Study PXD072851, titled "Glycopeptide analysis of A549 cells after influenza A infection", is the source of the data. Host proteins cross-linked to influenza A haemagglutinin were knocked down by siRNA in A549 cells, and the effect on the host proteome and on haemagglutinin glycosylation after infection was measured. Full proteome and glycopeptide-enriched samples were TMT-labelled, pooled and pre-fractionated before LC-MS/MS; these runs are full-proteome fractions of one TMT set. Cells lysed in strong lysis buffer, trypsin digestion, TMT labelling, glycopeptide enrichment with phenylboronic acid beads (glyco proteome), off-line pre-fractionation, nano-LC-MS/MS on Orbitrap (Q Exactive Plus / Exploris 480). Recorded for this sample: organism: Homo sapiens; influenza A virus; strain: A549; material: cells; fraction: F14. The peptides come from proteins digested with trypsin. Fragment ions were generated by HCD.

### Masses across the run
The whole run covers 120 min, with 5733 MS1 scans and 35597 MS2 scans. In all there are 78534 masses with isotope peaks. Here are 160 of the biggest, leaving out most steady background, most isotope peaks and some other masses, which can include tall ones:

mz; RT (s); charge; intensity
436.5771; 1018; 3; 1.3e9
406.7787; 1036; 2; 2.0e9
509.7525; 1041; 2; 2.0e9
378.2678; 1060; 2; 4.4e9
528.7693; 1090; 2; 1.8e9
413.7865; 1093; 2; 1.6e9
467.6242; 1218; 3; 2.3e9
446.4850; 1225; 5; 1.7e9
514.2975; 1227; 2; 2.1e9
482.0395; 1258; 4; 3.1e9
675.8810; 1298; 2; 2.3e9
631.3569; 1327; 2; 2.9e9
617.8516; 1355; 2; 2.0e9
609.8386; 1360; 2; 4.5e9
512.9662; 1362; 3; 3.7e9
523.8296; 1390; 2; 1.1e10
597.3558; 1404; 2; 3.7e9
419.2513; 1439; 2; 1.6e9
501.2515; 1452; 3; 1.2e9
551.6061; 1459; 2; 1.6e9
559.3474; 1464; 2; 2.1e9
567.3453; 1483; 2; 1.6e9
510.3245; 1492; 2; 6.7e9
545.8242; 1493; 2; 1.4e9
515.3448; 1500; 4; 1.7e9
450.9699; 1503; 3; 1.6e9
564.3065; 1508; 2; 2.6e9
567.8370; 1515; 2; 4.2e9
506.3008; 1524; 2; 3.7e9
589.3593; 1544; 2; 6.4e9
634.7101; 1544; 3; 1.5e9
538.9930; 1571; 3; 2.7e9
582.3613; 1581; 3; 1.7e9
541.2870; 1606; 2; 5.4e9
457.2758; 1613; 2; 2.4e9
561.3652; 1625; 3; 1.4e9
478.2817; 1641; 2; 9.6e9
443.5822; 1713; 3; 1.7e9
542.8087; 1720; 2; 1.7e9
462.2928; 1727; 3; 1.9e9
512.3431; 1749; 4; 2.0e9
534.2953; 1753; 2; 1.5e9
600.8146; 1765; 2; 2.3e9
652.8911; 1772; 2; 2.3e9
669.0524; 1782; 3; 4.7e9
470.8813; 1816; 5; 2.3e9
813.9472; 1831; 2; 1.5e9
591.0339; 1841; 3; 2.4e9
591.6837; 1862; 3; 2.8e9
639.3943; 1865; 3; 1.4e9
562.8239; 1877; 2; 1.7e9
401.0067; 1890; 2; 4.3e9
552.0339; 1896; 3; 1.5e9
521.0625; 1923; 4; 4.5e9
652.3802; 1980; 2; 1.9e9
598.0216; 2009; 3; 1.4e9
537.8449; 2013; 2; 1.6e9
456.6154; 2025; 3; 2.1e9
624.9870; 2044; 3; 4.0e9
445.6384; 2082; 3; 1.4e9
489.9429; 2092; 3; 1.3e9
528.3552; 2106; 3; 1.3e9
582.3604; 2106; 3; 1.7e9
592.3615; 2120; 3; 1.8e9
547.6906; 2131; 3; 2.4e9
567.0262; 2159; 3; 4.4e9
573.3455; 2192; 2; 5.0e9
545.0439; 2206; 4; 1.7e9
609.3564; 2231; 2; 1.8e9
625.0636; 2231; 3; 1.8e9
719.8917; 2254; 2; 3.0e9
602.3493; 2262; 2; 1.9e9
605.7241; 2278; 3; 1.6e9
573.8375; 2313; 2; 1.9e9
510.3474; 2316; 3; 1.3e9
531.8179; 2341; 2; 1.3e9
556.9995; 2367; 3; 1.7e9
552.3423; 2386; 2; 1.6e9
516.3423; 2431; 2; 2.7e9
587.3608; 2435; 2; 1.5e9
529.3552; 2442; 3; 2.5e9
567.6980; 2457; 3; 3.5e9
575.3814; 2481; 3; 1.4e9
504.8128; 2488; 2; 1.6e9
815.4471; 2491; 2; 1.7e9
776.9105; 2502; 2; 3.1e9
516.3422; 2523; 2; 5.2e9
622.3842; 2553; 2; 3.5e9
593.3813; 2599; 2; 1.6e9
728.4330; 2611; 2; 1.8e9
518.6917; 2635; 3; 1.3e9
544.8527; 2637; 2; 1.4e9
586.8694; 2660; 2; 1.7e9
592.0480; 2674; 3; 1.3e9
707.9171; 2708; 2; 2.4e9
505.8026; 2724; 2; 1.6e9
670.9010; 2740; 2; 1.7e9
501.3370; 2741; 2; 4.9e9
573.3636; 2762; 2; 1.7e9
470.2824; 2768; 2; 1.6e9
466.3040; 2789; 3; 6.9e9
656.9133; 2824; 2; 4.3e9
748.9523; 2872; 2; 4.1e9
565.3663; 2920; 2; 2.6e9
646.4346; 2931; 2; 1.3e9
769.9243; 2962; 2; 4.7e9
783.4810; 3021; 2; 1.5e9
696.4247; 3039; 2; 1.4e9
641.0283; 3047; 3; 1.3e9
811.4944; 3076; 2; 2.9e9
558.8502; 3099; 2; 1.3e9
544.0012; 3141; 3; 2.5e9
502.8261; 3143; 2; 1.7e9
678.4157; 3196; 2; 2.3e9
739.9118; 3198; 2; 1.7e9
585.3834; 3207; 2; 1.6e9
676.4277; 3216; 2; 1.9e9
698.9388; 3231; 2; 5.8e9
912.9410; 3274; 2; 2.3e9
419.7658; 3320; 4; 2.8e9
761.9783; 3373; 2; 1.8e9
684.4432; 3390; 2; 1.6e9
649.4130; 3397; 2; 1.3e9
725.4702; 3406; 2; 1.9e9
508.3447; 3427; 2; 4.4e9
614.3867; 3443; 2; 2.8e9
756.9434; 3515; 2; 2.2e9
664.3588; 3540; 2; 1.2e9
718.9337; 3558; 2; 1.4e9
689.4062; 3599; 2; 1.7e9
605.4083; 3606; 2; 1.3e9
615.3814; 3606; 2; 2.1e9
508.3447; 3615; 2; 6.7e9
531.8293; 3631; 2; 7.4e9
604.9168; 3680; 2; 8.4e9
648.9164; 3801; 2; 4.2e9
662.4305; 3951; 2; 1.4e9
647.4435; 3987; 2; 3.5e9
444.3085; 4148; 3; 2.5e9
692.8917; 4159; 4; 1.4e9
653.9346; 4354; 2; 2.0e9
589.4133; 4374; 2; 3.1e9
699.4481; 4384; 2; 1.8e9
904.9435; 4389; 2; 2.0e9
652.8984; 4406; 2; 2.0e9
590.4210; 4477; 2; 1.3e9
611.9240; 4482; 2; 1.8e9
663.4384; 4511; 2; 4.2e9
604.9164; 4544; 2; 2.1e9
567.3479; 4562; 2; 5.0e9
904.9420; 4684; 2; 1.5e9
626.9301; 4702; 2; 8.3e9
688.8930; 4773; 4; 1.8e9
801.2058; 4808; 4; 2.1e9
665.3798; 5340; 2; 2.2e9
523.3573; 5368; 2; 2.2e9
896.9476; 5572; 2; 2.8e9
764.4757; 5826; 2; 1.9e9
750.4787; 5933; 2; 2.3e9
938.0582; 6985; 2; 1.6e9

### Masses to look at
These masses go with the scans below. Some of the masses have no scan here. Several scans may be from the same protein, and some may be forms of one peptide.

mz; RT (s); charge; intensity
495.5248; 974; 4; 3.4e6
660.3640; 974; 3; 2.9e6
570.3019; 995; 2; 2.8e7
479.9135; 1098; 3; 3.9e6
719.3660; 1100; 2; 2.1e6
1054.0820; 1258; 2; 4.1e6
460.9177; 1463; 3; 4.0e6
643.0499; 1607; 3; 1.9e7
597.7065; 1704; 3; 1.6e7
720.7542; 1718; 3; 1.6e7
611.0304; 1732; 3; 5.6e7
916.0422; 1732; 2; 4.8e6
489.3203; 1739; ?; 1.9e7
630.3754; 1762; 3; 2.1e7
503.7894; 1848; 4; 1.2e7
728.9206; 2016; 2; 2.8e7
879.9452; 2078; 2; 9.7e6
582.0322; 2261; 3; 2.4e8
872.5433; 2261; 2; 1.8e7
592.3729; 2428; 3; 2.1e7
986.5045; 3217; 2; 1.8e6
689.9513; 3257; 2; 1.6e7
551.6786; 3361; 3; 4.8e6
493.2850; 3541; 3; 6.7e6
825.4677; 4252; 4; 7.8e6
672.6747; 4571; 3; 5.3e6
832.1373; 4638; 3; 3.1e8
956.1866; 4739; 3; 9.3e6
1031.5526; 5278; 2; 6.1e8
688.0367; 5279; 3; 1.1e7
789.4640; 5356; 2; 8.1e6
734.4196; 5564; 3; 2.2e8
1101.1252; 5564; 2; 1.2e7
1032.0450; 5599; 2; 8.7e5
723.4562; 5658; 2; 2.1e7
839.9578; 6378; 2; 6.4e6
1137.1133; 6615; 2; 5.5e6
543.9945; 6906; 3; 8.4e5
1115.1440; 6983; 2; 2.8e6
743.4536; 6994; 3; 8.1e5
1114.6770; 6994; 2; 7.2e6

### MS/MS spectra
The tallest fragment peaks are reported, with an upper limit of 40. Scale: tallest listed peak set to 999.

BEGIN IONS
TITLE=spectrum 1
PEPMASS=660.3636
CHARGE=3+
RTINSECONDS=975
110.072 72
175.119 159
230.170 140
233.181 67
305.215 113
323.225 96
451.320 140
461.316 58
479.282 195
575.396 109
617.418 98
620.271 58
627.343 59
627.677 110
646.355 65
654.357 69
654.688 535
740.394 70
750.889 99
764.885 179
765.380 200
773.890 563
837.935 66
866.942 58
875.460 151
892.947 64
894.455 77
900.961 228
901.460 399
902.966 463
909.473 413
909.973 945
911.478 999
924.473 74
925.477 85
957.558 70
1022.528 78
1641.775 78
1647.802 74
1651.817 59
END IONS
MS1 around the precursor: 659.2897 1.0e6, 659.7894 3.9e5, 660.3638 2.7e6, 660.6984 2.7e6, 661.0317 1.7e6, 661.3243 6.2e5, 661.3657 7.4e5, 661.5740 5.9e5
Identified fragments: 451.320 (y1+); 740.394 (y3+); 1022.528 (y6+); 461.316 (b1+); 617.418 (b2+); 957.558 (b6+); 479.282 (b6++); 764.885 (b11++); 750.889 (y11-H2O++); 654.357 (p-H2O+++); 654.688 (p-NH3+++); 305.215 (tag ion); 765.380 (b11++ isotope)
Call: (+304.21)-RRPGGEGPQC(+57.02)EK(+304.21) [90%]
From: Histone PARylation factor 1 (HPF1, Q9NWY4)

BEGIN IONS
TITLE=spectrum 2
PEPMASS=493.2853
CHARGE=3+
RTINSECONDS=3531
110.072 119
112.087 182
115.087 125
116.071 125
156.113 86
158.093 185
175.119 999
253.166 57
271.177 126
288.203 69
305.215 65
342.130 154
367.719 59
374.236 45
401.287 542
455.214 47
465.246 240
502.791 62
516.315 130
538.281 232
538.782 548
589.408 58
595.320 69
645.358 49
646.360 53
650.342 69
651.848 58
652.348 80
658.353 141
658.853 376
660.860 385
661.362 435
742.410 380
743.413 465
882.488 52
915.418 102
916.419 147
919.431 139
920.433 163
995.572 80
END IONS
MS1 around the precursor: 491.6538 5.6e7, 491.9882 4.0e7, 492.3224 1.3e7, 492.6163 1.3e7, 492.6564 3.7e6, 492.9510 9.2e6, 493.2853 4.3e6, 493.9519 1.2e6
Identified fragments: 175.119 (y1+); 288.203 (y2+); 401.287 (y3+); 516.315 (y4+); 645.358 (y5+); 742.410 (y6+); 465.246 (b1+); 367.719 (b3++); 538.281 (b6++); 158.093 (y1-NH3+); 271.177 (y2-NH3+); 342.130 (internal-PED); 455.214 (internal-PEDI); 112.087 (Imm-R-NH3); 305.215 (tag ion); 538.782 (b6++ isotope); 646.360 (y5+ isotope); 743.413 (y6+ isotope)
Call: (+304.21)-C(+57.02)LRPEDILR at M+2 [99%]
From: DNA-directed RNA polymerase I subunit RPA1 (POLR1A, O95602)

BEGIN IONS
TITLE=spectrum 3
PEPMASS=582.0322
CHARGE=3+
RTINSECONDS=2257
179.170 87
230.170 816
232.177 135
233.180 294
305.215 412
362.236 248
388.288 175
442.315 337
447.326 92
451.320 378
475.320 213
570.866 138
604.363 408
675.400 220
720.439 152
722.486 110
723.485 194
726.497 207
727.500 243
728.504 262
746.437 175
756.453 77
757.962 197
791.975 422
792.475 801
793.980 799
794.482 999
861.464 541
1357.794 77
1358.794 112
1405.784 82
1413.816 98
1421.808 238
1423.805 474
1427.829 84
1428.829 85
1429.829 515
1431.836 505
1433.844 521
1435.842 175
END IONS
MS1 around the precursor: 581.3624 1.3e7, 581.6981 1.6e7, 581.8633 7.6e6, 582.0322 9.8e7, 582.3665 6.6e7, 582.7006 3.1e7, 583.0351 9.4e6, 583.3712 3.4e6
Identified fragments: 451.320 (y1+); 442.315 (y2++); 570.866 (y5++); 362.236 (b1+); 475.320 (b2+); 604.363 (b3+); 675.400 (b4+); 746.437 (b5+); 861.464 (b6+); 447.326 (a2+); 305.215 (tag ion)
Call: (+304.21)-GLEAADK(+304.21)K(+304.21) [99%]
From: 17S U2 SnRNP complex component HTATSF1 (HTATSF1, O43719)

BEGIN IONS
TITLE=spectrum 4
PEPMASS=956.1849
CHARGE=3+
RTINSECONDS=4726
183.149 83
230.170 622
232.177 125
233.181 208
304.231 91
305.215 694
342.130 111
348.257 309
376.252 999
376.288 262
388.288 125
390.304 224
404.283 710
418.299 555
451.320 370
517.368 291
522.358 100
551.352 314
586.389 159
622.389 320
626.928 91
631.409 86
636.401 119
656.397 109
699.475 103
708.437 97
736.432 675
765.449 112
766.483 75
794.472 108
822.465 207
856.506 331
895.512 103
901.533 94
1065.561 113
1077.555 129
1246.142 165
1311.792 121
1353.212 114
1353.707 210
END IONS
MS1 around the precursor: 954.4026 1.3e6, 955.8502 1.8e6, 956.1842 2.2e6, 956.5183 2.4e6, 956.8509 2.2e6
Identified fragments: 451.320 (y1+); 522.358 (y2+); 636.401 (y3+); 765.449 (y4+); 822.465 (y5+); 1311.792 (y7+); 656.397 (y7++); 1065.561 (y14++); 404.283 (b1+); 551.352 (b2+); 622.389 (b3+); 736.432 (b4+); 1077.555 (b7+); 376.288 (a1+); 708.437 (a4+); 342.130 (internal-PED); 305.215 (tag ion)
Call: (+304.21)-VFANPEDC(+57.02)VAFGK(+304.21)GENAK(+304.21) at M+1 [99%]
From: Microsomal glutathione S-transferase 1 (MGST1, P10620)

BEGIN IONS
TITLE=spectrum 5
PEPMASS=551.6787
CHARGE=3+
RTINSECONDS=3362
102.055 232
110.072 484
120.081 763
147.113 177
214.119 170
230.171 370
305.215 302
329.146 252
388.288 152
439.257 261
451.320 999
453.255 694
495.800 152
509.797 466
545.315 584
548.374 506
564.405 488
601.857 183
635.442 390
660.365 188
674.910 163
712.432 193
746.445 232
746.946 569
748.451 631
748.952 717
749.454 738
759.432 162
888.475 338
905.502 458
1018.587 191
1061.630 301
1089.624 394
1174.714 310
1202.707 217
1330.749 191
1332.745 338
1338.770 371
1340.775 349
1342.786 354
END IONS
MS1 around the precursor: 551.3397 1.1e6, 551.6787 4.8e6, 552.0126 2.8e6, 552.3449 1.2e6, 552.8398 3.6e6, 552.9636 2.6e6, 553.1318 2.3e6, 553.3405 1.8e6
Identified fragments: 451.320 (y1+); 564.405 (y2+); 635.442 (y3+); 905.502 (b5+); 453.255 (b5++); 1018.587 (b6+); 509.797 (b6++); 1089.624 (b7+); 545.315 (b7++); 1202.707 (b8+); 601.857 (b8++); 660.365 (b3-NH3+); 759.432 (b4-NH3+); 888.475 (b5-NH3+); 1061.630 (a7+); 1174.714 (a8+); 102.055 (Imm-E); 305.215 (tag ion)
Call: (+304.21)-RESVELALK(+304.21) [98%]
From: 17S U2 SnRNP complex component HTATSF1 (HTATSF1, O43719)

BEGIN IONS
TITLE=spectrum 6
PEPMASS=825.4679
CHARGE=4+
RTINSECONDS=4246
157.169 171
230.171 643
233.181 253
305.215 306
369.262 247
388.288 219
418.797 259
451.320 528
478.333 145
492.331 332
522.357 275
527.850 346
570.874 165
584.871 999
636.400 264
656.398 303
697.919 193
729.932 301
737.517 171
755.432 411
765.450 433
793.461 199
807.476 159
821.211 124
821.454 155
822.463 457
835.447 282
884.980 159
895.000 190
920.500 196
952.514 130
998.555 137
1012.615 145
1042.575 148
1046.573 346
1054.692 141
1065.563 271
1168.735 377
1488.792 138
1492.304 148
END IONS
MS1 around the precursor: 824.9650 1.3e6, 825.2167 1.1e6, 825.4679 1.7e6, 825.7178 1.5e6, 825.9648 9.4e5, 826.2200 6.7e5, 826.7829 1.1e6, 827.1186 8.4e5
Identified fragments: 451.320 (y1+); 522.357 (y2+); 636.400 (y3+); 765.450 (y4+); 822.463 (y5+); 656.398 (y7++); 729.932 (y8++); 895.000 (y11++); 952.514 (y12++); 1065.563 (y14++); 737.517 (b1+); 369.262 (b1++); 418.797 (b2++); 492.331 (b3++); 1054.692 (b4+); 527.850 (b4++); 1168.735 (b5+); 584.871 (b5++); 697.919 (b7++); 755.432 (b8++); 835.447 (b9++); 884.980 (b10++); 920.500 (b11++); 305.215 (tag ion)
Call: (+304.21)-K(+304.21)VFANPEDC(+57.02)VAFGK(+304.21)GENAK(+304.21) at M+1 [99%]
From: Microsomal glutathione S-transferase 1 (MGST1, P10620)

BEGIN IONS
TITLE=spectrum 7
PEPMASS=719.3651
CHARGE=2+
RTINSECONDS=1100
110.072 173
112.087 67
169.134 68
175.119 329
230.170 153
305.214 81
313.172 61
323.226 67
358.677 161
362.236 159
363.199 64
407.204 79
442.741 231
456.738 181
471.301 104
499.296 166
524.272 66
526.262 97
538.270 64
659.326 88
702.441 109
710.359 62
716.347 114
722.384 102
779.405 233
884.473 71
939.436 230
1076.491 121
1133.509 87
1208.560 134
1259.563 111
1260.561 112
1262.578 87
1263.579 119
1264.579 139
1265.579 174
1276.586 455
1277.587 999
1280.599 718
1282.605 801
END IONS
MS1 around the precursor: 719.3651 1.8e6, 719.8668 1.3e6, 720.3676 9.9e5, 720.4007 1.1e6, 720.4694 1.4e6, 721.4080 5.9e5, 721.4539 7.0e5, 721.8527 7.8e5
Identified fragments: 175.119 (y1+); 363.199 (y3+); 526.262 (y4+); 313.172 (y5++); 722.384 (y6+); 779.405 (y7+); 939.436 (y8+); 1076.491 (y9+); 362.236 (b1+); 499.296 (b2+); 659.326 (b3+); 716.347 (b4+); 407.204 (b5++); 456.738 (b6++); 538.270 (b7++); 471.301 (a2+); 710.359 (p-H2O++); 110.072 (Imm-H); 112.087 (Imm-R-NH3); 305.214 (tag ion)
Call: (+304.21)-GHC(+57.02)GPVYSTR [99%]
From: TAF5-like RNA polymerase II p300/CBP-associated factor-associated factor 65 kDa subunit 5L (TAF5L, O75529)

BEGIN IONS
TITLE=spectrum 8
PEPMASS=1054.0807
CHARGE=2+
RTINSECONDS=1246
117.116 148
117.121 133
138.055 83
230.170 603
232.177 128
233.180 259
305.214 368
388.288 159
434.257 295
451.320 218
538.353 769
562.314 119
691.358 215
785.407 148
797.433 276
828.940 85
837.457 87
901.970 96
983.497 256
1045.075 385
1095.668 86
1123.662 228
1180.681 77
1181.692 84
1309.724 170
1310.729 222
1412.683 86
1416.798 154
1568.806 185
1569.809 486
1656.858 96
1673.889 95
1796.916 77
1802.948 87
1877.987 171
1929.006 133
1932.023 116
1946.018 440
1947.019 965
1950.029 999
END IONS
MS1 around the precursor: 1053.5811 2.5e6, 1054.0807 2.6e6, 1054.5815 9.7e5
Identified fragments: 451.320 (y1+); 538.353 (y2+); 797.433 (y5+); 983.497 (y7+); 434.257 (b1+); 562.314 (b2+); 691.358 (b3+); 1123.662 (b4+); 1180.681 (b5+); 1309.724 (b6+); 1568.806 (b9+); 1095.668 (a4+); 305.214 (tag ion); 1181.692 (b5+ isotope); 1310.729 (b6+ isotope); 1569.809 (b9+ isotope)
Call: (+304.21)-EQEK(+304.21)GEGSDSK(+304.21) at M+1 [99%]
From: La-related protein 1 (LARP1, Q6PKG0)

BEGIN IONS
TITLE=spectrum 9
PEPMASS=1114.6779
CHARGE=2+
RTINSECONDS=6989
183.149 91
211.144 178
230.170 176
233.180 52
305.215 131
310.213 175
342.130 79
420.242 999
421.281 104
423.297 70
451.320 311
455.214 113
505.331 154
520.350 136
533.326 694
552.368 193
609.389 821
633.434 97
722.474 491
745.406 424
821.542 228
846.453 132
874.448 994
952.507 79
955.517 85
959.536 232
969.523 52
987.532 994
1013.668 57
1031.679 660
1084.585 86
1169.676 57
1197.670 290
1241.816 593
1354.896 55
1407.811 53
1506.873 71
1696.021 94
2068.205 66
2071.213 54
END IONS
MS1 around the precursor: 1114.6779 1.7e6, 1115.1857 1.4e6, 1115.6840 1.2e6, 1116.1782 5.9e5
Identified fragments: 451.320 (y1+); 552.368 (y2+); 609.389 (y3+); 722.474 (y4+); 821.542 (y5+); 1031.679 (y7+); 1241.816 (y9+); 1354.896 (y10+); 1696.021 (y13+); 420.242 (b1+); 533.326 (b2+); 745.406 (b4+); 874.448 (b5+); 987.532 (b6+); 1084.585 (b7+); 1197.670 (b8+); 1407.811 (b10+); 1506.873 (b11+); 1013.668 (y7-H2O+); 969.523 (b6-H2O+); 505.331 (a2+); 846.453 (a5+); 959.536 (a6+); 1169.676 (a8+); 183.149 (internal-LP-CO); 211.144 (internal-LP); 310.213 (internal-PLV); 342.130 (internal-PDE); 421.281 (internal-IPLP); 423.297 (internal-LPLV); 455.214 (internal-LPDE); 520.350 (internal-PLPLV); 633.434 (internal-PLPLVI); 305.215 (tag ion)
Call: (+304.21)-DLPDEIPLPLVIGTK(+304.21) [99%]
From: Protein lin-9 homolog (LIN9, Q5TKA1)

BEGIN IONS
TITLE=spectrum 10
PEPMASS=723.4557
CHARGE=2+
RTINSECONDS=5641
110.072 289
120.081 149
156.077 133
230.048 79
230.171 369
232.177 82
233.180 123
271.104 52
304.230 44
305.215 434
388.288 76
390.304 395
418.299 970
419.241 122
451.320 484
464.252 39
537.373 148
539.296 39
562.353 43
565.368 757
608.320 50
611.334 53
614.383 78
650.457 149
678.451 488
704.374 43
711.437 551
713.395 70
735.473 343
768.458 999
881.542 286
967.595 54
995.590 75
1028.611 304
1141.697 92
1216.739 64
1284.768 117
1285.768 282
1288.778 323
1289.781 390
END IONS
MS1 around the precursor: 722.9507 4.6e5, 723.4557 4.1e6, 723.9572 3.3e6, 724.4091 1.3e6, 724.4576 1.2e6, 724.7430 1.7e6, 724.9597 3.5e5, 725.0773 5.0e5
Identified fragments: 451.320 (y1+); 614.383 (y2+); 711.437 (y3+); 768.458 (y4+); 881.542 (y5+); 1028.611 (y6+); 418.299 (b1+); 565.368 (b2+); 678.451 (b3+); 735.473 (b4+); 995.590 (b6+); 390.304 (a1+); 537.373 (a2+); 650.457 (a3+); 967.595 (a6+); 120.081 (Imm-F); 305.215 (tag ion)
Call: (+304.21)-LFLGPYK(+304.21) [99%]
From: Protein O-GlcNAcase (OGA, O60502)

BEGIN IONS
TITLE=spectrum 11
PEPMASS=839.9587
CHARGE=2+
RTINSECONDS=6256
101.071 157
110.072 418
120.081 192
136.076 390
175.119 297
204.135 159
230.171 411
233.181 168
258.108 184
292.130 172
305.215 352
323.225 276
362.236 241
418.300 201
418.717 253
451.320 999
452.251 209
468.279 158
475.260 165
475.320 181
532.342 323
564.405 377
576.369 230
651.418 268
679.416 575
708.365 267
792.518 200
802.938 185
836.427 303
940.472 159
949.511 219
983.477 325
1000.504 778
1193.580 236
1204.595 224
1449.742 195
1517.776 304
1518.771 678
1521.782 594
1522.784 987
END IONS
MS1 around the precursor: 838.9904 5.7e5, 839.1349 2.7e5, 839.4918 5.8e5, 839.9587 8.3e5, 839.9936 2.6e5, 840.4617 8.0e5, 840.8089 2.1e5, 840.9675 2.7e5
Identified fragments: none made
Call: not identified

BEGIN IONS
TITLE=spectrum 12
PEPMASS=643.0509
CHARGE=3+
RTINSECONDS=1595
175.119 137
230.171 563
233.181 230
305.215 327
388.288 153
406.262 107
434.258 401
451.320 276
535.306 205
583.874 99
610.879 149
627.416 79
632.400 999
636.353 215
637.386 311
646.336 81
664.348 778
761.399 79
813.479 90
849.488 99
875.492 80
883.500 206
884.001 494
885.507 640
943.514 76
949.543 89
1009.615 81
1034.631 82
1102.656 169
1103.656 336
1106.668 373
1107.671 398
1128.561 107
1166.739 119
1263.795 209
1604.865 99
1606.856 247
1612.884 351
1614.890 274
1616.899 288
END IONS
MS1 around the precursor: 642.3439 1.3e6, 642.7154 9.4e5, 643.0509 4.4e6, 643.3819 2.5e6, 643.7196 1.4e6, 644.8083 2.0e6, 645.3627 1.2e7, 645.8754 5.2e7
Identified fragments: 451.320 (y1+); 637.386 (y3+); 1166.739 (y5+); 583.874 (y5++); 1263.795 (y6+); 632.400 (y6++); 434.258 (b1+); 535.306 (b2+); 664.348 (b3+); 761.399 (b4+); 646.336 (b3-H2O+); 406.262 (a1+); 636.353 (a3+); 627.416 (internal-PPK(+304.21)); 813.479 (internal-PPK(+304.21)GE); 305.215 (tag ion)
Call: (+304.21)-ETEPPK(+304.21)GEK(+304.21) [99%]
From: AF4/FMR2 family member 4 (AFF4, Q9UHB7)

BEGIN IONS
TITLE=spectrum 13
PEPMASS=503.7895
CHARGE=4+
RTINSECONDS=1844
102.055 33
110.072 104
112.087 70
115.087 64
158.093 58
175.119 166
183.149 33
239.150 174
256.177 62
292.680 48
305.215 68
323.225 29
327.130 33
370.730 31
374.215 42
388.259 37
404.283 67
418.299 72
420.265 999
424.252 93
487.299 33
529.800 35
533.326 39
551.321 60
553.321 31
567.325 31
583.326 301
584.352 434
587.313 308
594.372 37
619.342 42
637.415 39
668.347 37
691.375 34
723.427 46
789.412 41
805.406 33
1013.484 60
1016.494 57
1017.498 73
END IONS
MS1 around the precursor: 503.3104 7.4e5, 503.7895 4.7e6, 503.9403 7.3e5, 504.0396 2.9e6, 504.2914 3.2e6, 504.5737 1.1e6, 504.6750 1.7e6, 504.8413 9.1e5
Identified fragments: 175.119 (y1+); 374.215 (y3+); 487.299 (y4+); 584.352 (y5+); 292.680 (y5++); 370.730 (y6++); 420.265 (y7++); 583.326 (y10++); 418.299 (b1+); 424.252 (b5++); 529.800 (b7++); 587.313 (b8++); 158.093 (y1-NH3+); 567.325 (y5-NH3+); 723.427 (y6-NH3+); 789.412 (y14-NH3++); 256.177 (internal-VR); 327.130 (internal-DPN); 112.087 (Imm-R-NH3); 305.215 (tag ion)
Call: (+304.21)-LTGRDPNDVRPIQAR [99%]
From: Pinin (PNN, Q9H307)

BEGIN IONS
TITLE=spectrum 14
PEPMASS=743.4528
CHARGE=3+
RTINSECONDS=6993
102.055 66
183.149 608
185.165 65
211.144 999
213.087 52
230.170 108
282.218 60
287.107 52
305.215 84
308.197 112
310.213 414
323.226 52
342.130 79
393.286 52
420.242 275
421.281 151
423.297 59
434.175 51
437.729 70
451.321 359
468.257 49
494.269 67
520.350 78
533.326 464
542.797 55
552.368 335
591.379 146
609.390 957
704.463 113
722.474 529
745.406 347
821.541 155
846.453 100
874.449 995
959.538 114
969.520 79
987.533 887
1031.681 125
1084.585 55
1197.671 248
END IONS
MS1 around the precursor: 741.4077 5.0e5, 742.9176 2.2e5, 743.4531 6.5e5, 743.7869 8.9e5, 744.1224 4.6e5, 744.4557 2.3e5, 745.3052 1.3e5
The same neutral mass as scan 9, in a different charge state and at about the same time. The peaks in common include that scan's b7+, b8+, y1+, y2+, y3+, y4+, y5+ and y7+.
Identified fragments: 451.321 (y1+); 552.368 (y2+); 609.390 (y3+); 722.474 (y4+); 821.541 (y5+); 1031.681 (y7+); 420.242 (b1+); 533.326 (b2+); 745.406 (b4+); 874.449 (b5+); 987.533 (b6+); 1084.585 (b7+); 1197.671 (b8+); 591.379 (y3-H2O+); 704.463 (y4-H2O+); 969.520 (b6-H2O+); 846.453 (a5+); 959.538 (a6+); 183.149 (internal-LP-CO); 211.144 (internal-LP); 213.087 (internal-PD); 308.197 (internal-PLP); 310.213 (internal-PLV); 342.130 (internal-PDE); 421.281 (internal-IPLP); 423.297 (internal-LPLV); 520.350 (internal-PLPLV); 102.055 (Imm-E); 305.215 (tag ion)
Call: (+304.21)-DLPDEIPLPLVIGTK(+304.21) [99%]
From: Protein lin-9 homolog (LIN9, Q5TKA1)

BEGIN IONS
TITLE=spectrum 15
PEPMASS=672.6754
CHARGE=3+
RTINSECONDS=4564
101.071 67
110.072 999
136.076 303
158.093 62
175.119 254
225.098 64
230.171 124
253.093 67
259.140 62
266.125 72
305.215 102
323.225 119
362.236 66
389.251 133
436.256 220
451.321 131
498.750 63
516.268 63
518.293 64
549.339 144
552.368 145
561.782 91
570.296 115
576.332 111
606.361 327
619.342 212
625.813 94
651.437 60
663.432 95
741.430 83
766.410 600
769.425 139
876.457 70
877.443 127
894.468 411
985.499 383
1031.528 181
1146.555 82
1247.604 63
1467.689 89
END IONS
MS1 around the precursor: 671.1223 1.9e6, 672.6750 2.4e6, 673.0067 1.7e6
Identified fragments: 175.119 (y1+); 389.251 (y3+); 518.293 (y4+); 619.342 (y5+); 766.410 (y6+); 894.468 (y7+); 1031.528 (y8+); 516.268 (y8++); 1146.555 (y9+); 1247.604 (y10+); 1467.689 (y12+); 436.256 (b1+); 549.339 (b2+); 606.361 (b3+); 769.425 (b4+); 985.499 (b6+); 561.782 (b7++); 625.813 (b8++); 158.093 (y1-NH3+); 259.140 (y2-NH3+); 876.457 (y7-H2O+); 877.443 (y7-NH3+); 741.430 (a4+); 225.098 (internal-DH-CO); 253.093 (internal-DH); 266.125 (internal-HQ); 101.071 (Imm-Q); 110.072 (Imm-H); 136.076 (Imm-Y); 305.215 (tag ion)
Call: (+304.21)-MLGYTDHQFTELTR [99%]
From: Citrate synthase, mitochondrial (CS, O75390)

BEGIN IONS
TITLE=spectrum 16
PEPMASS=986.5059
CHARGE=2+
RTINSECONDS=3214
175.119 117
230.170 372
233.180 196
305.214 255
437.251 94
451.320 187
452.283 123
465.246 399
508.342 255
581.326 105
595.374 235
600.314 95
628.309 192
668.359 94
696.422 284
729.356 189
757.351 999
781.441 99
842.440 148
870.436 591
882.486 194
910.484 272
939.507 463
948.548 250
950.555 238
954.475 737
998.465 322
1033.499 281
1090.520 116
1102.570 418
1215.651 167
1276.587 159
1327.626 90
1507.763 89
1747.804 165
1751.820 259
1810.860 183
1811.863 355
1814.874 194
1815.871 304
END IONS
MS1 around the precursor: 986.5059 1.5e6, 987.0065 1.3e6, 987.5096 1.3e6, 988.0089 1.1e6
Identified fragments: 451.320 (y1+); 508.342 (y2+); 595.374 (y3+); 696.422 (y4+); 882.486 (y6+); 939.507 (y7+); 1102.570 (y8+); 1215.651 (y9+); 1507.763 (y11+); 465.246 (b1+); 628.309 (b2+); 757.351 (b3+); 870.436 (b4+); 1033.499 (b5+); 1090.520 (b6+); 1276.587 (b8+); 437.251 (a1+); 600.314 (a2+); 729.356 (a3+); 842.440 (a4+); 305.214 (tag ion)
Call: (+304.21)-C(+57.02)YEIYGGETSGK(+304.21) [99%]
From: DNA-directed RNA polymerase I subunit RPA1 (POLR1A, O95602)

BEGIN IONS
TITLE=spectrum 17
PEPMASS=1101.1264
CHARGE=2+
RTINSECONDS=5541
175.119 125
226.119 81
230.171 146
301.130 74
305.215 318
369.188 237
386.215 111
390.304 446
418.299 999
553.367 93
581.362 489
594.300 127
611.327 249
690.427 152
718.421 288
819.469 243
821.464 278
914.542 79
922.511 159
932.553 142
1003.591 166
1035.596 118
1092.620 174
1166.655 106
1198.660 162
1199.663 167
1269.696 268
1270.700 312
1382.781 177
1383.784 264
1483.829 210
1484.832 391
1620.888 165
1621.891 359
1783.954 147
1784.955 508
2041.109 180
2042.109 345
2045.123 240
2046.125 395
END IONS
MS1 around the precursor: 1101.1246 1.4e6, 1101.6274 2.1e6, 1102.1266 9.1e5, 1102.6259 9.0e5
Identified fragments: 175.119 (y1+); 386.215 (y3+); 611.327 (y5+); 821.464 (y7+); 922.511 (y8+); 1035.596 (y9+); 1198.660 (y10+); 1269.696 (y11+); 1382.781 (y12+); 1483.829 (y13+); 1620.888 (y14+); 1783.954 (y15+); 418.299 (b1+); 581.362 (b2+); 718.421 (b3+); 819.469 (b4+); 932.553 (b5+); 1003.591 (b6+); 1166.655 (b7+); 369.188 (y3-NH3+); 594.300 (y5-NH3+); 914.542 (b5-H2O+); 390.304 (a1+); 553.367 (a2+); 690.427 (a3+); 1092.620 (p-NH3++); 226.119 (internal-PQ); 301.130 (internal-YH); 305.215 (tag ion); 1199.663 (y10+ isotope); 1270.700 (y11+ isotope); 1383.784 (y12+ isotope)
Call: (+304.21)-IYHTIAYLTPLPQPNR [99%]
From: Microsomal glutathione S-transferase 1 (MGST1, P10620)

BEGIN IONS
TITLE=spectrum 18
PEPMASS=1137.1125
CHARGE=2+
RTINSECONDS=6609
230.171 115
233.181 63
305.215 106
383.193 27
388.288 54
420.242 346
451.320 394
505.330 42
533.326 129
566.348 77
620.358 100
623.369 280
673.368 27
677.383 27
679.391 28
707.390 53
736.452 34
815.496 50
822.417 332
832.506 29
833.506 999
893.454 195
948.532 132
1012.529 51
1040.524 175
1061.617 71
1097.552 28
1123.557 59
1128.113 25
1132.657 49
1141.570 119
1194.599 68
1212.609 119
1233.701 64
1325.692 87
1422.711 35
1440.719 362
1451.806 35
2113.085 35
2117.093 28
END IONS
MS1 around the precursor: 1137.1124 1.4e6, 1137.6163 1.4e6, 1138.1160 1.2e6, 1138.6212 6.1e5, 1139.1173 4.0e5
Identified fragments: 451.320 (y1+); 566.348 (y2+); 623.369 (y3+); 736.452 (y4+); 833.506 (y5+); 948.532 (y6+); 1061.617 (y7+); 1132.657 (y8+); 1233.701 (y9+); 1451.806 (y11+); 420.242 (b1+); 533.326 (b2+); 620.358 (b3+); 707.390 (b4+); 822.417 (b5+); 893.454 (b6+); 1040.524 (b7+); 1141.570 (b8+); 1212.609 (b9+); 1325.692 (b10+); 1440.719 (b11+); 815.496 (y5-H2O+); 1123.557 (b8-H2O+); 1194.599 (b9-H2O+); 1422.711 (b11-H2O+); 505.330 (a2+); 679.391 (a4+); 1012.529 (a7+); 1128.113 (p-H2O++); 383.193 (internal-DPLG); 305.215 (tag ion)
Call: (+304.21)-DISSDAFTALDPLGDK(+304.21) [99%]
From: Disabled homolog 2 (DAB2, P98082)

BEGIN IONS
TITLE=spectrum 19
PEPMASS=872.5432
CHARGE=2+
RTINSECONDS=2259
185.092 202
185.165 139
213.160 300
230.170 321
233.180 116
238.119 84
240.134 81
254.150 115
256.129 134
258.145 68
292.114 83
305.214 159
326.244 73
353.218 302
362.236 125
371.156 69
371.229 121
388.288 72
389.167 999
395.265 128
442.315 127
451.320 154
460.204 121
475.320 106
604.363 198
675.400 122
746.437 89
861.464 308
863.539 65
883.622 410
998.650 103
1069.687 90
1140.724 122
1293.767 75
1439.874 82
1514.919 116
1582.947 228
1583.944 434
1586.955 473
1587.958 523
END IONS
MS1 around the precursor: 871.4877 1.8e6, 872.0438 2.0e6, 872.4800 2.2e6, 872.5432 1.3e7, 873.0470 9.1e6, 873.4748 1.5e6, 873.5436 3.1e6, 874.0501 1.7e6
Same neutral mass as scan 3, in a different charge state and at about the same time. Recurring here: that scan's b1+, b2+, b3+, b4+, b5+, b6+ and y1+.
Identified fragments: 451.320 (y1+); 883.622 (y2+); 998.650 (y3+); 1069.687 (y4+); 1140.724 (y5+); 362.236 (b1+); 475.320 (b2+); 604.363 (b3+); 675.400 (b4+); 746.437 (b5+); 861.464 (b6+); 1293.767 (b7+); 863.539 (p-H2O++); 305.214 (tag ion)
Call: (+304.21)-GLEAADK(+304.21)K(+304.21) [99%]
From: 17S U2 SnRNP complex component HTATSF1 (HTATSF1, O43719)

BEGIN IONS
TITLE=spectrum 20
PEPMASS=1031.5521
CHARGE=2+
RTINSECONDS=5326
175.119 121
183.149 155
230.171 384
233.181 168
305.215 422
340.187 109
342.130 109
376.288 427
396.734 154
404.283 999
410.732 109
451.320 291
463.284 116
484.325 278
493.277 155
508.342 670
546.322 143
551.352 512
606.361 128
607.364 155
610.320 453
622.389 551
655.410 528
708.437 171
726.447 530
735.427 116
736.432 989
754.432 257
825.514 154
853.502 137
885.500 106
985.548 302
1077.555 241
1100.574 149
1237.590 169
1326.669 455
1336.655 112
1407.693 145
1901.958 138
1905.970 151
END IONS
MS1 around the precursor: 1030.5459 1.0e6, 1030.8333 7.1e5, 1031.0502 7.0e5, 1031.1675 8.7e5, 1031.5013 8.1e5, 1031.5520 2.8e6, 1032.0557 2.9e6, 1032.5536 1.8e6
Identified fragments: 451.320 (y1+); 508.342 (y2+); 655.410 (y3+); 726.447 (y4+); 825.514 (y5+); 985.548 (y6+); 493.277 (y6++); 1100.574 (y7+); 1326.669 (y9+); 404.283 (b1+); 551.352 (b2+); 622.389 (b3+); 736.432 (b4+); 1077.555 (b7+); 1237.590 (b8+); 1336.655 (b9+); 1407.693 (b10+); 708.437 (y4-H2O+); 376.288 (a1+); 342.130 (internal-PED); 305.215 (tag ion)
Call: (+304.21)-VFANPEDC(+57.02)VAFGK(+304.21) [99%]
From: Microsomal glutathione S-transferase 1 (MGST1, P10620)

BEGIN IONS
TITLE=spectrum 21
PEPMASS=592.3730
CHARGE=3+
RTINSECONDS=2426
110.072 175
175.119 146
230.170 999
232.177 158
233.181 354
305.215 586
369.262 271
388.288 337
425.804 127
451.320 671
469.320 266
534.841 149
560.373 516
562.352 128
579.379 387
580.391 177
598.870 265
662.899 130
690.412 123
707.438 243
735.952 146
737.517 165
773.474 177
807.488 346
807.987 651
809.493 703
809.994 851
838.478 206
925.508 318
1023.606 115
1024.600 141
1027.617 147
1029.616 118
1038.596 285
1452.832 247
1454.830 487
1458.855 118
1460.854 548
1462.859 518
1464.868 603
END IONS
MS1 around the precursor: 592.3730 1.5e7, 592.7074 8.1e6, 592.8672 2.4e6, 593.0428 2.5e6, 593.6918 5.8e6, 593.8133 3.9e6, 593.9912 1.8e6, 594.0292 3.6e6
Identified fragments: 451.320 (y1+); 579.379 (y2+); 707.438 (y3+); 838.478 (y4+); 925.508 (y5+); 1038.596 (y6+); 737.517 (b1+); 369.262 (b1++); 425.804 (b2++); 469.320 (b3++); 534.841 (b4++); 598.870 (b5++); 662.899 (b6++); 562.352 (y2-NH3+); 690.412 (y3-NH3+); 305.215 (tag ion)
Call: (+304.21)-K(+304.21)LSMQQK(+304.21) [99%]
From: 17S U2 SnRNP complex component HTATSF1 (HTATSF1, O43719)

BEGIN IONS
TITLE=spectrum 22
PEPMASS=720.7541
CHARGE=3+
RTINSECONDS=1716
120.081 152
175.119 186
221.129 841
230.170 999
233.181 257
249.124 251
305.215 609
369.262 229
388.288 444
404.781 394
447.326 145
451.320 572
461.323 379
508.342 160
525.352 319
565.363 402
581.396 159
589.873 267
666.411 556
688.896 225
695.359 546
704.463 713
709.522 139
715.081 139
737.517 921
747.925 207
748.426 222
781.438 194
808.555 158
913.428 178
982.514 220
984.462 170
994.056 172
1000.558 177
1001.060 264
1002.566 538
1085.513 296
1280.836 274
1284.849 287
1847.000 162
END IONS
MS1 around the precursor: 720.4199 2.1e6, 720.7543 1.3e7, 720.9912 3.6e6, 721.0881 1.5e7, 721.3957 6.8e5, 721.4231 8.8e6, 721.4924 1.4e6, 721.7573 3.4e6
Identified fragments: 451.320 (y1+); 565.363 (y2+); 666.411 (y3+); 781.438 (y4+); 982.514 (y6+); 737.517 (b1+); 369.262 (b1++); 808.555 (b2+); 404.781 (b2++); 461.323 (b3++); 525.352 (b4++); 589.873 (b5++); 747.925 (b8++); 709.522 (a1+); 715.081 (p-NH3+++); 305.215 (tag ion); 748.426 (b8++ isotope)
Call: (+304.21)-K(+304.21)AIQESNDTNK(+304.21) [99%]
From: UPF0729 protein C18orf32 (C18orf32, Q8TCD1)

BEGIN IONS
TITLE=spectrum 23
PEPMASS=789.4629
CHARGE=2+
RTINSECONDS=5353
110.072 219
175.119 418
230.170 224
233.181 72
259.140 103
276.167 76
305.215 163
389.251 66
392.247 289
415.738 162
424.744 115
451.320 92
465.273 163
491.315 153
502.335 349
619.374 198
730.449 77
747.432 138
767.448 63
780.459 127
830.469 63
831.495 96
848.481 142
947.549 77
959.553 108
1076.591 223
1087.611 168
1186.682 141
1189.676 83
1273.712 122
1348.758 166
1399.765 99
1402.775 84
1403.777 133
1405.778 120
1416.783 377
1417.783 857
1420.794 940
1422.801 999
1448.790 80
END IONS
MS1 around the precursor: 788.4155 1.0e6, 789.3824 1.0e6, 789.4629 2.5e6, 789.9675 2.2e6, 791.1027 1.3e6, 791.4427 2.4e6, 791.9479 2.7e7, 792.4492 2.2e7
Identified fragments: 175.119 (y1+); 276.167 (y2+); 389.251 (y3+); 502.335 (y4+); 730.449 (y6+); 831.495 (y7+); 959.553 (y8+); 1087.611 (y9+); 1186.682 (y10+); 392.247 (b1+); 491.315 (b2+); 619.374 (b3+); 747.432 (b4+); 848.481 (b5+); 947.549 (b6+); 1076.591 (b7+); 1189.676 (b8+); 259.140 (y2-NH3+); 830.469 (b5-H2O+); 780.459 (p-H2O++); 305.215 (tag ion)
Call: (+304.21)-SVQQTVELLTR [99%]
From: Mediator of RNA polymerase II transcription subunit 20 (MED20, Q9H944)

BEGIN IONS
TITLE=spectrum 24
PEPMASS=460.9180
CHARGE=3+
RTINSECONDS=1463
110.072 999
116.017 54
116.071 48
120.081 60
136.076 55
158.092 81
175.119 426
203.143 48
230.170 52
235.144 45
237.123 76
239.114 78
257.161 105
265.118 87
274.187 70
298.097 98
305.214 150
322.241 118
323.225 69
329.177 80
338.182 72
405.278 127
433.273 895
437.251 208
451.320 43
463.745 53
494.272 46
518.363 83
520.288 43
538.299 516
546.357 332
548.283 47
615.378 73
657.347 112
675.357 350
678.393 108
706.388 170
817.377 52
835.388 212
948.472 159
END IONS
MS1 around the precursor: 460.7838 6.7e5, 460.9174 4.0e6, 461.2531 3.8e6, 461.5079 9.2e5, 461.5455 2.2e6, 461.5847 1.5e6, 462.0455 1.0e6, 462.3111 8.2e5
Identified fragments: 175.119 (y1+); 274.187 (y2+); 437.251 (y3+); 538.299 (y4+); 675.357 (y5+); 338.182 (y5++); 835.388 (y6+); 948.472 (y7+); 433.273 (b1+); 546.357 (b2+); 706.388 (b3+); 158.092 (y1-NH3+); 257.161 (y2-NH3+); 520.288 (y4-H2O+); 657.347 (y5-H2O+); 329.177 (y5-H2O++); 817.377 (y6-H2O+); 463.745 (b5-H2O++); 405.278 (a1+); 518.363 (a2+); 678.393 (a3+); 237.123 (internal-TY-CO); 239.114 (internal-HT); 265.118 (internal-TY); 298.097 (internal-C(+57.02)H); 110.072 (Imm-H); 136.076 (Imm-Y); 305.214 (tag ion)
Call: (+304.21)-QLC(+57.02)HTYVR [99%]
From: Protein argonaute-2 (AGO2, Q9UKV8) (or a close relative)

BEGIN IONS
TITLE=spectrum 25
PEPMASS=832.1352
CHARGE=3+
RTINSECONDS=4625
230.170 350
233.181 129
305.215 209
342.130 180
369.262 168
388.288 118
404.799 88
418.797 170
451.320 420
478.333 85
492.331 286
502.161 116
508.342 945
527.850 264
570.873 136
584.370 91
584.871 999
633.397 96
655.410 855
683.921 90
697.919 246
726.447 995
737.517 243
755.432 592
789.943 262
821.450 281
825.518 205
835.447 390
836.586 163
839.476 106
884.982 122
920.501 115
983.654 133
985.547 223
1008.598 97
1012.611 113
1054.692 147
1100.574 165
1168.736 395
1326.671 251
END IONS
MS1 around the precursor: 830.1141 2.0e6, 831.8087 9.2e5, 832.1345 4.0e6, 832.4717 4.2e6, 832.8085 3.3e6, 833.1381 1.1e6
Against scan 20, the neutral mass is about 432.29 Da heavier. The peaks in common include that scan's y1+, y2+, y3+, y4+, y5+, y6+, y7+ and y9+. Shifted by that mass: scan 20's b1+ to 836.586 (b2+ here), b2+ to 983.654 (b3+ here), b3+ to 1054.692 (b4+ here), b4+ to 1168.736 (b5+ here).
Identified fragments: 451.320 (y1+); 508.342 (y2+); 655.410 (y3+); 726.447 (y4+); 825.518 (y5+); 985.547 (y6+); 1100.574 (y7+); 1326.671 (y9+); 737.517 (b1+); 369.262 (b1++); 836.586 (b2+); 418.797 (b2++); 983.654 (b3+); 492.331 (b3++); 1054.692 (b4+); 527.850 (b4++); 1168.736 (b5+); 584.871 (b5++); 633.397 (b6++); 697.919 (b7++); 755.432 (b8++); 835.447 (b9++); 884.982 (b10++); 920.501 (b11++); 342.130 (internal-PED); 502.161 (internal-PEDC(+57.02)); 305.215 (tag ion)
Call: (+304.21)-K(+304.21)VFANPEDC(+57.02)VAFGK(+304.21) [99%]
From: Microsomal glutathione S-transferase 1 (MGST1, P10620)

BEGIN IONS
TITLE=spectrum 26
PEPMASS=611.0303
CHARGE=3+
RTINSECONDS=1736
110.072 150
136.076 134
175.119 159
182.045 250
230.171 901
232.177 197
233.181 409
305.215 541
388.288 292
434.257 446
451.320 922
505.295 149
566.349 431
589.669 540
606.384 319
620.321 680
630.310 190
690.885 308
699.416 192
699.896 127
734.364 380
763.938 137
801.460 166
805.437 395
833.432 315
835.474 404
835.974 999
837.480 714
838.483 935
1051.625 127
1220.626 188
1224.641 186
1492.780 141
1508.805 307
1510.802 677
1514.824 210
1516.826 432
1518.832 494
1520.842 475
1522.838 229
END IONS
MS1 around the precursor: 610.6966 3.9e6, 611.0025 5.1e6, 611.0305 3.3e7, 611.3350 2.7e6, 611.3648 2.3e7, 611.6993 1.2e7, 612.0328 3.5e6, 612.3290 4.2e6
Identified fragments: 451.320 (y1+); 566.349 (y2+); 606.384 (y5++); 699.416 (y7++); 434.257 (b1+); 505.295 (b2+); 620.321 (b3+); 734.364 (b4+); 833.432 (b5+); 690.885 (b7++); 805.437 (a5+); 305.215 (tag ion)
Call: (+304.21)-EADNVK(+304.21)DK(+304.21) [99%]
From: Protein canopy homolog 2 (CNPY2, Q9Y2B0)

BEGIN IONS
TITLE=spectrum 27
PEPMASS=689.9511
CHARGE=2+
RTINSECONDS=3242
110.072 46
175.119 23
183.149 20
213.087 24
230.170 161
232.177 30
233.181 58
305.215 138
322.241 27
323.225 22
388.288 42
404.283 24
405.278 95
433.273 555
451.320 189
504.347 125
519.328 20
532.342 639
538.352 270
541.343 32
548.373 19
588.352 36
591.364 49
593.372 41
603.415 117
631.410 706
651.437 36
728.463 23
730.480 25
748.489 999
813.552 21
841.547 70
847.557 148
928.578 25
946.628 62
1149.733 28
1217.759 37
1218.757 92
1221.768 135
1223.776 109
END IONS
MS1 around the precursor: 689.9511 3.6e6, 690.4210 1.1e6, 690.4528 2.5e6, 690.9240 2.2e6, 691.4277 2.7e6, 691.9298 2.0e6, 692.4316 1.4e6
Identified fragments: 451.320 (y1+); 538.352 (y2+); 651.437 (y3+); 748.489 (y4+); 847.557 (y5+); 946.628 (y6+); 433.273 (b1+); 532.342 (b2+); 631.410 (b3+); 728.463 (b4+); 841.547 (b5+); 928.578 (b6+); 730.480 (y4-H2O+); 405.278 (a1+); 504.347 (a2+); 603.415 (a3+); 813.552 (a5+); 305.215 (tag ion)
Call: (+304.21)-QVVPISK(+304.21) [99%]
From: Ribosomal RNA processing protein 36 homolog (RRP36, Q96EU6)

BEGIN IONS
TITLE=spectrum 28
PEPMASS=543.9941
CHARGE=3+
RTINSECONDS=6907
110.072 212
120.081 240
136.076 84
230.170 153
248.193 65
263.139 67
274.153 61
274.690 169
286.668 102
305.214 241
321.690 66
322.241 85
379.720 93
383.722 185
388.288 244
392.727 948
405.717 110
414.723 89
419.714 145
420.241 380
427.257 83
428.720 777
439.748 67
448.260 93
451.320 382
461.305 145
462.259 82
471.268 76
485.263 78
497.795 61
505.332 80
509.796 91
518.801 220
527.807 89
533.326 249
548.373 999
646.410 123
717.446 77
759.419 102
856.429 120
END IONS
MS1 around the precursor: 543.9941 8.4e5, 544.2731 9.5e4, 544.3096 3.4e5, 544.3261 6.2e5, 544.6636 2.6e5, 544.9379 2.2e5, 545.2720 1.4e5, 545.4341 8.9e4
Identified fragments: 451.320 (y1+); 548.373 (y2+); 274.690 (y2++); 420.241 (b1+); 533.326 (b2+); 646.410 (b3+); 717.446 (b4+); 856.429 (b5+); 448.260 (y5-H2O++); 505.332 (a2+); 305.214 (tag ion)
Call: (+304.21)-DILADLIPK(+304.21) and an aluminium ion in place of three protons (+23.958 Da), position not fixed by the fragments [90%]
From: Citrate synthase, mitochondrial (CS, O75390)

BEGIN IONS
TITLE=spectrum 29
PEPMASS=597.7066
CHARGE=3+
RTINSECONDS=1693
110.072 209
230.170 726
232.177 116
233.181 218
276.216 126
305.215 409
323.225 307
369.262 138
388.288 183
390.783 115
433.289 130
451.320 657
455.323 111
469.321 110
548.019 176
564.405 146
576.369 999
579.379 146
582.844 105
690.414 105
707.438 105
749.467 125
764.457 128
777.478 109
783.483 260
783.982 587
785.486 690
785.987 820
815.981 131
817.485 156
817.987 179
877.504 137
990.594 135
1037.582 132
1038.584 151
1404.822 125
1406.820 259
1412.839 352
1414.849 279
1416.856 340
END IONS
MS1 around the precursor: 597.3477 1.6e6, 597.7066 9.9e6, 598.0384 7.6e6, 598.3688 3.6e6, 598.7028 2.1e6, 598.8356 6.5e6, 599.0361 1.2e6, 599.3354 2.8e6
Compared with scan 21, the neutral mass is about 16.00 Da heavier. Shared peaks include that scan's b1++, b3++, y1+, y2+ and y3+.
Identified fragments: 451.320 (y1+); 579.379 (y2+); 707.438 (y3+); 369.262 (b1++); 469.321 (b3++); 690.414 (y3-NH3+); 877.504 (y5-CH4SO+); 990.594 (y6-CH4SO+); 576.369 (p-CH4SO+++); 305.215 (tag ion)
Call: (+304.21)-K(+304.21)LSM(+15.99)QQK(+304.21) [90%]
From: 17S U2 SnRNP complex component HTATSF1 (HTATSF1, O43719)

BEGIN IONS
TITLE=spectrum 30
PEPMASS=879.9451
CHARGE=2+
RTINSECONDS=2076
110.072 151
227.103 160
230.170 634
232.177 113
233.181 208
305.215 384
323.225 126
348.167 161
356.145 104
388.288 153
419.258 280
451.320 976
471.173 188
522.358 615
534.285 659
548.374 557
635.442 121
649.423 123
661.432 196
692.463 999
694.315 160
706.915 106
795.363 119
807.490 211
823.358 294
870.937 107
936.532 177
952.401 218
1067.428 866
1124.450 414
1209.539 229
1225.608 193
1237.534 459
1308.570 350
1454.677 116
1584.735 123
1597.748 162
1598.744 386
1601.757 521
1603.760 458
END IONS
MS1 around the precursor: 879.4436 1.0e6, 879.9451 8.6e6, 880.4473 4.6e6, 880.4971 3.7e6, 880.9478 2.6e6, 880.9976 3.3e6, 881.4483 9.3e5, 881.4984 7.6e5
Identified fragments: 451.320 (y1+); 522.358 (y2+); 635.442 (y3+); 692.463 (y4+); 807.490 (y5+); 936.532 (y6+); 1225.608 (y8+); 419.258 (b1+); 534.285 (b2+); 694.315 (b3+); 823.358 (b4+); 952.401 (b5+); 1067.428 (b6+); 1124.450 (b7+); 1237.534 (b8+); 1308.570 (b9+); 795.363 (a4+); 1209.539 (a8+); 870.937 (p-H2O++); 305.215 (tag ion)
Call: (+304.21)-NDC(+57.02)EEN(+0.98)GLAK(+304.21) [99%]
From: 17S U2 SnRNP complex component HTATSF1 (HTATSF1, O43719)

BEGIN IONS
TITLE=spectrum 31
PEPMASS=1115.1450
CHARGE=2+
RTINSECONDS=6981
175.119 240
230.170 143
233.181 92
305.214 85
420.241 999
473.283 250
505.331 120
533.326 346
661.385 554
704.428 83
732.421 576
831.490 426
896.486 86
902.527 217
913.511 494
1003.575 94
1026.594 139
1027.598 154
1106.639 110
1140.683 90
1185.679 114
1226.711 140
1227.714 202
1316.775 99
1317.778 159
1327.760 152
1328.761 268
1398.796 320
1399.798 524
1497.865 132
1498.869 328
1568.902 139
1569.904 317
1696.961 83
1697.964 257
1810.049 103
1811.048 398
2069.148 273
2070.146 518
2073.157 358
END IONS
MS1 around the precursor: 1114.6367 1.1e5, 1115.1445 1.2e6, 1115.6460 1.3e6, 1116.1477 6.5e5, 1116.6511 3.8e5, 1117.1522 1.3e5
Identified fragments: 175.119 (y1+); 473.283 (y4+); 913.511 (y8+); 1026.594 (y9+); 1226.711 (y11+); 1327.760 (y12+); 1398.796 (y13+); 1497.865 (y14+); 1568.902 (y15+); 1696.961 (y16+); 1810.049 (y17+); 420.241 (b1+); 533.326 (b2+); 661.385 (b3+); 732.421 (b4+); 831.490 (b5+); 902.527 (b6+); 1003.575 (b7+); 1316.775 (b10+); 896.486 (y8-NH3+); 1185.679 (b9-H2O+); 505.331 (a2+); 704.428 (a4+); 1106.639 (p-NH3++); 305.214 (tag ion); 1027.598 (y9+ isotope); 1227.714 (y11+ isotope); 1317.778 (b10+ isotope); 1399.798 (y13+ isotope)
Call: (+304.21)-DIQAVATSLLPLTEANLR [99%]
From: Shiftless antiviral inhibitor of ribosomal frameshifting protein (SHFL, Q9NUL5)

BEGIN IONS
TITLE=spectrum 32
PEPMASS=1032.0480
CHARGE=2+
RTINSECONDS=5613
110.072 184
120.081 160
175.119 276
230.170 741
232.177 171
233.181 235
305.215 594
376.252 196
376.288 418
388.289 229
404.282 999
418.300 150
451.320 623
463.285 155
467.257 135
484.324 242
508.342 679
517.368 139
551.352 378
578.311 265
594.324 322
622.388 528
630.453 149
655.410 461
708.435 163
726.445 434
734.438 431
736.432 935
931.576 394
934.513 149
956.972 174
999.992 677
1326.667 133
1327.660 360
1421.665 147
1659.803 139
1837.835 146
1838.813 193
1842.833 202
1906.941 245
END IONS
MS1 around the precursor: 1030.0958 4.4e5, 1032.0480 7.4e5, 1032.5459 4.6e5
Identified fragments: 451.320 (y1+); 508.342 (y2+); 655.410 (y3+); 726.445 (y4+); 1326.667 (y9+); 404.282 (b1+); 551.352 (b2+); 622.388 (b3+); 736.432 (b4+); 708.435 (y4-H2O+); 376.288 (a1+); 120.081 (Imm-F); 305.215 (tag ion); 1327.660 (y9+ isotope)
Call: (+304.21)-VFANPEDC(+57.02)VAFGK(+304.21) at M+1 [50%]
From: Microsomal glutathione S-transferase 1 (MGST1, P10620), if the peptide is right

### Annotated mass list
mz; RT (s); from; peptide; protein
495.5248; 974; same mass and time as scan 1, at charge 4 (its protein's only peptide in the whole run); (+304.21)-RRPGGEGPQC(+57.02)EK(+304.21); HPF1 (rests on one peptide)
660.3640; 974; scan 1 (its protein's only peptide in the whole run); (+304.21)-RRPGGEGPQC(+57.02)EK(+304.21); HPF1 (rests on one peptide)
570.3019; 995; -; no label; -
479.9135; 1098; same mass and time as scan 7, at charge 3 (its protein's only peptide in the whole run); (+304.21)-GHC(+57.02)GPVYSTR; TAF5L (rests on one peptide)
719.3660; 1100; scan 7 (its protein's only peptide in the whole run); (+304.21)-GHC(+57.02)GPVYSTR; TAF5L (rests on one peptide)
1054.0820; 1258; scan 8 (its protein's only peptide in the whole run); (+304.21)-EQEK(+304.21)GEGSDSK(+304.21) at M+1; LARP1 (rests on one peptide)
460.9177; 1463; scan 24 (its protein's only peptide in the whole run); (+304.21)-QLC(+57.02)HTYVR; AGO2 (or a close relative) (rests on one peptide)
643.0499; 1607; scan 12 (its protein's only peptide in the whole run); (+304.21)-ETEPPK(+304.21)GEK(+304.21); AFF4 (rests on one peptide)
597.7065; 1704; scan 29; (+304.21)-K(+304.21)LSM(+15.99)QQK(+304.21); HTATSF1
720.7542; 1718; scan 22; (+304.21)-K(+304.21)AIQESNDTNK(+304.21); C18orf32
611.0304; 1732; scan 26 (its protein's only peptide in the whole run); (+304.21)-EADNVK(+304.21)DK(+304.21); CNPY2 (rests on one peptide)
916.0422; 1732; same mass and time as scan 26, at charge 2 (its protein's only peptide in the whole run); (+304.21)-EADNVK(+304.21)DK(+304.21); CNPY2 (rests on one peptide)
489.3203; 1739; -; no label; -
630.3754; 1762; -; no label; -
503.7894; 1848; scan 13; (+304.21)-LTGRDPNDVRPIQAR; PNN
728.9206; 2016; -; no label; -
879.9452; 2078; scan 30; (+304.21)-NDC(+57.02)EEN(+0.98)GLAK(+304.21); HTATSF1
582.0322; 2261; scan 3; (+304.21)-GLEAADK(+304.21)K(+304.21); HTATSF1
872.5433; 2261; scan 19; (+304.21)-GLEAADK(+304.21)K(+304.21); HTATSF1
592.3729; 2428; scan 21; (+304.21)-K(+304.21)LSMQQK(+304.21); HTATSF1
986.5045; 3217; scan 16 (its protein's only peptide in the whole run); (+304.21)-C(+57.02)YEIYGGETSGK(+304.21); POLR1A (rests on one peptide)
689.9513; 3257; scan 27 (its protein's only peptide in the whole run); (+304.21)-QVVPISK(+304.21); RRP36 (rests on one peptide)
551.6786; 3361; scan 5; (+304.21)-RESVELALK(+304.21); HTATSF1
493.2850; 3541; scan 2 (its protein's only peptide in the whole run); (+304.21)-C(+57.02)LRPEDILR at M+2; POLR1A (rests on one peptide)
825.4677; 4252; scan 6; (+304.21)-K(+304.21)VFANPEDC(+57.02)VAFGK(+304.21)GENAK(+304.21) at M+1; MGST1
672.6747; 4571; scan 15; (+304.21)-MLGYTDHQFTELTR; CS
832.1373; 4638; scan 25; (+304.21)-K(+304.21)VFANPEDC(+57.02)VAFGK(+304.21); MGST1
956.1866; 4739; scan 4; (+304.21)-VFANPEDC(+57.02)VAFGK(+304.21)GENAK(+304.21) at M+1; MGST1
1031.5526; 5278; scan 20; (+304.21)-VFANPEDC(+57.02)VAFGK(+304.21); MGST1
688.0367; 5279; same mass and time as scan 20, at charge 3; (+304.21)-VFANPEDC(+57.02)VAFGK(+304.21); MGST1
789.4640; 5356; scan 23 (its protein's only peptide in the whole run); (+304.21)-SVQQTVELLTR; MED20 (rests on one peptide)
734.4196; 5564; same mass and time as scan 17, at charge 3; (+304.21)-IYHTIAYLTPLPQPNR; MGST1
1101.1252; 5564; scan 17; (+304.21)-IYHTIAYLTPLPQPNR; MGST1
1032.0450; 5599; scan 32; (+304.21)-VFANPEDC(+57.02)VAFGK(+304.21) at M+1 (only a guess); MGST1, if the peptide is right
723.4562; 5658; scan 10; (+304.21)-LFLGPYK(+304.21); OGA
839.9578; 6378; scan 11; no label; -
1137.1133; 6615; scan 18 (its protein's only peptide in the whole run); (+304.21)-DISSDAFTALDPLGDK(+304.21); DAB2 (rests on one peptide)
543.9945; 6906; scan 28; (+304.21)-DILADLIPK(+304.21) with an aluminium ion in place of three protons (+23.958 Da); the site is not settled; CS
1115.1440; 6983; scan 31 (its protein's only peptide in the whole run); (+304.21)-DIQAVATSLLPLTEANLR; SHFL (rests on one peptide)
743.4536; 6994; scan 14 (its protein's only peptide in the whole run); (+304.21)-DLPDEIPLPLVIGTK(+304.21); LIN9 (rests on one peptide)
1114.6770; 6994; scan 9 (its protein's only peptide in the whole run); (+304.21)-DLPDEIPLPLVIGTK(+304.21); LIN9 (rests on one peptide)

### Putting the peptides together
- Scans 2 and 16: 2 peptides of DNA-directed RNA polymerase I subunit RPA1 (POLR1A, O95602). These scans cover residues 765-776 and 1332-1340 of its 1720 residues.
- Scans 3, 5, 19, 21, 29 and 30: 4 peptides of 17S U2 SnRNP complex component HTATSF1 (HTATSF1, O43719). These scans cover residues 191-199, 239-245, 510-519 and 655-662 of its 755 residues.
- Scans 4, 6, 17, 20 and 25: 5 peptides of Microsomal glutathione S-transferase 1 (MGST1, P10620). These scans cover residues 42-60 and 115-130 of its 155 residues. Scan 32 may belong here too.
- Scans 15 and 28: 2 peptides of Citrate synthase, mitochondrial (CS, O75390). These scans cover residues 35-43 and 243-256 of its 466 residues.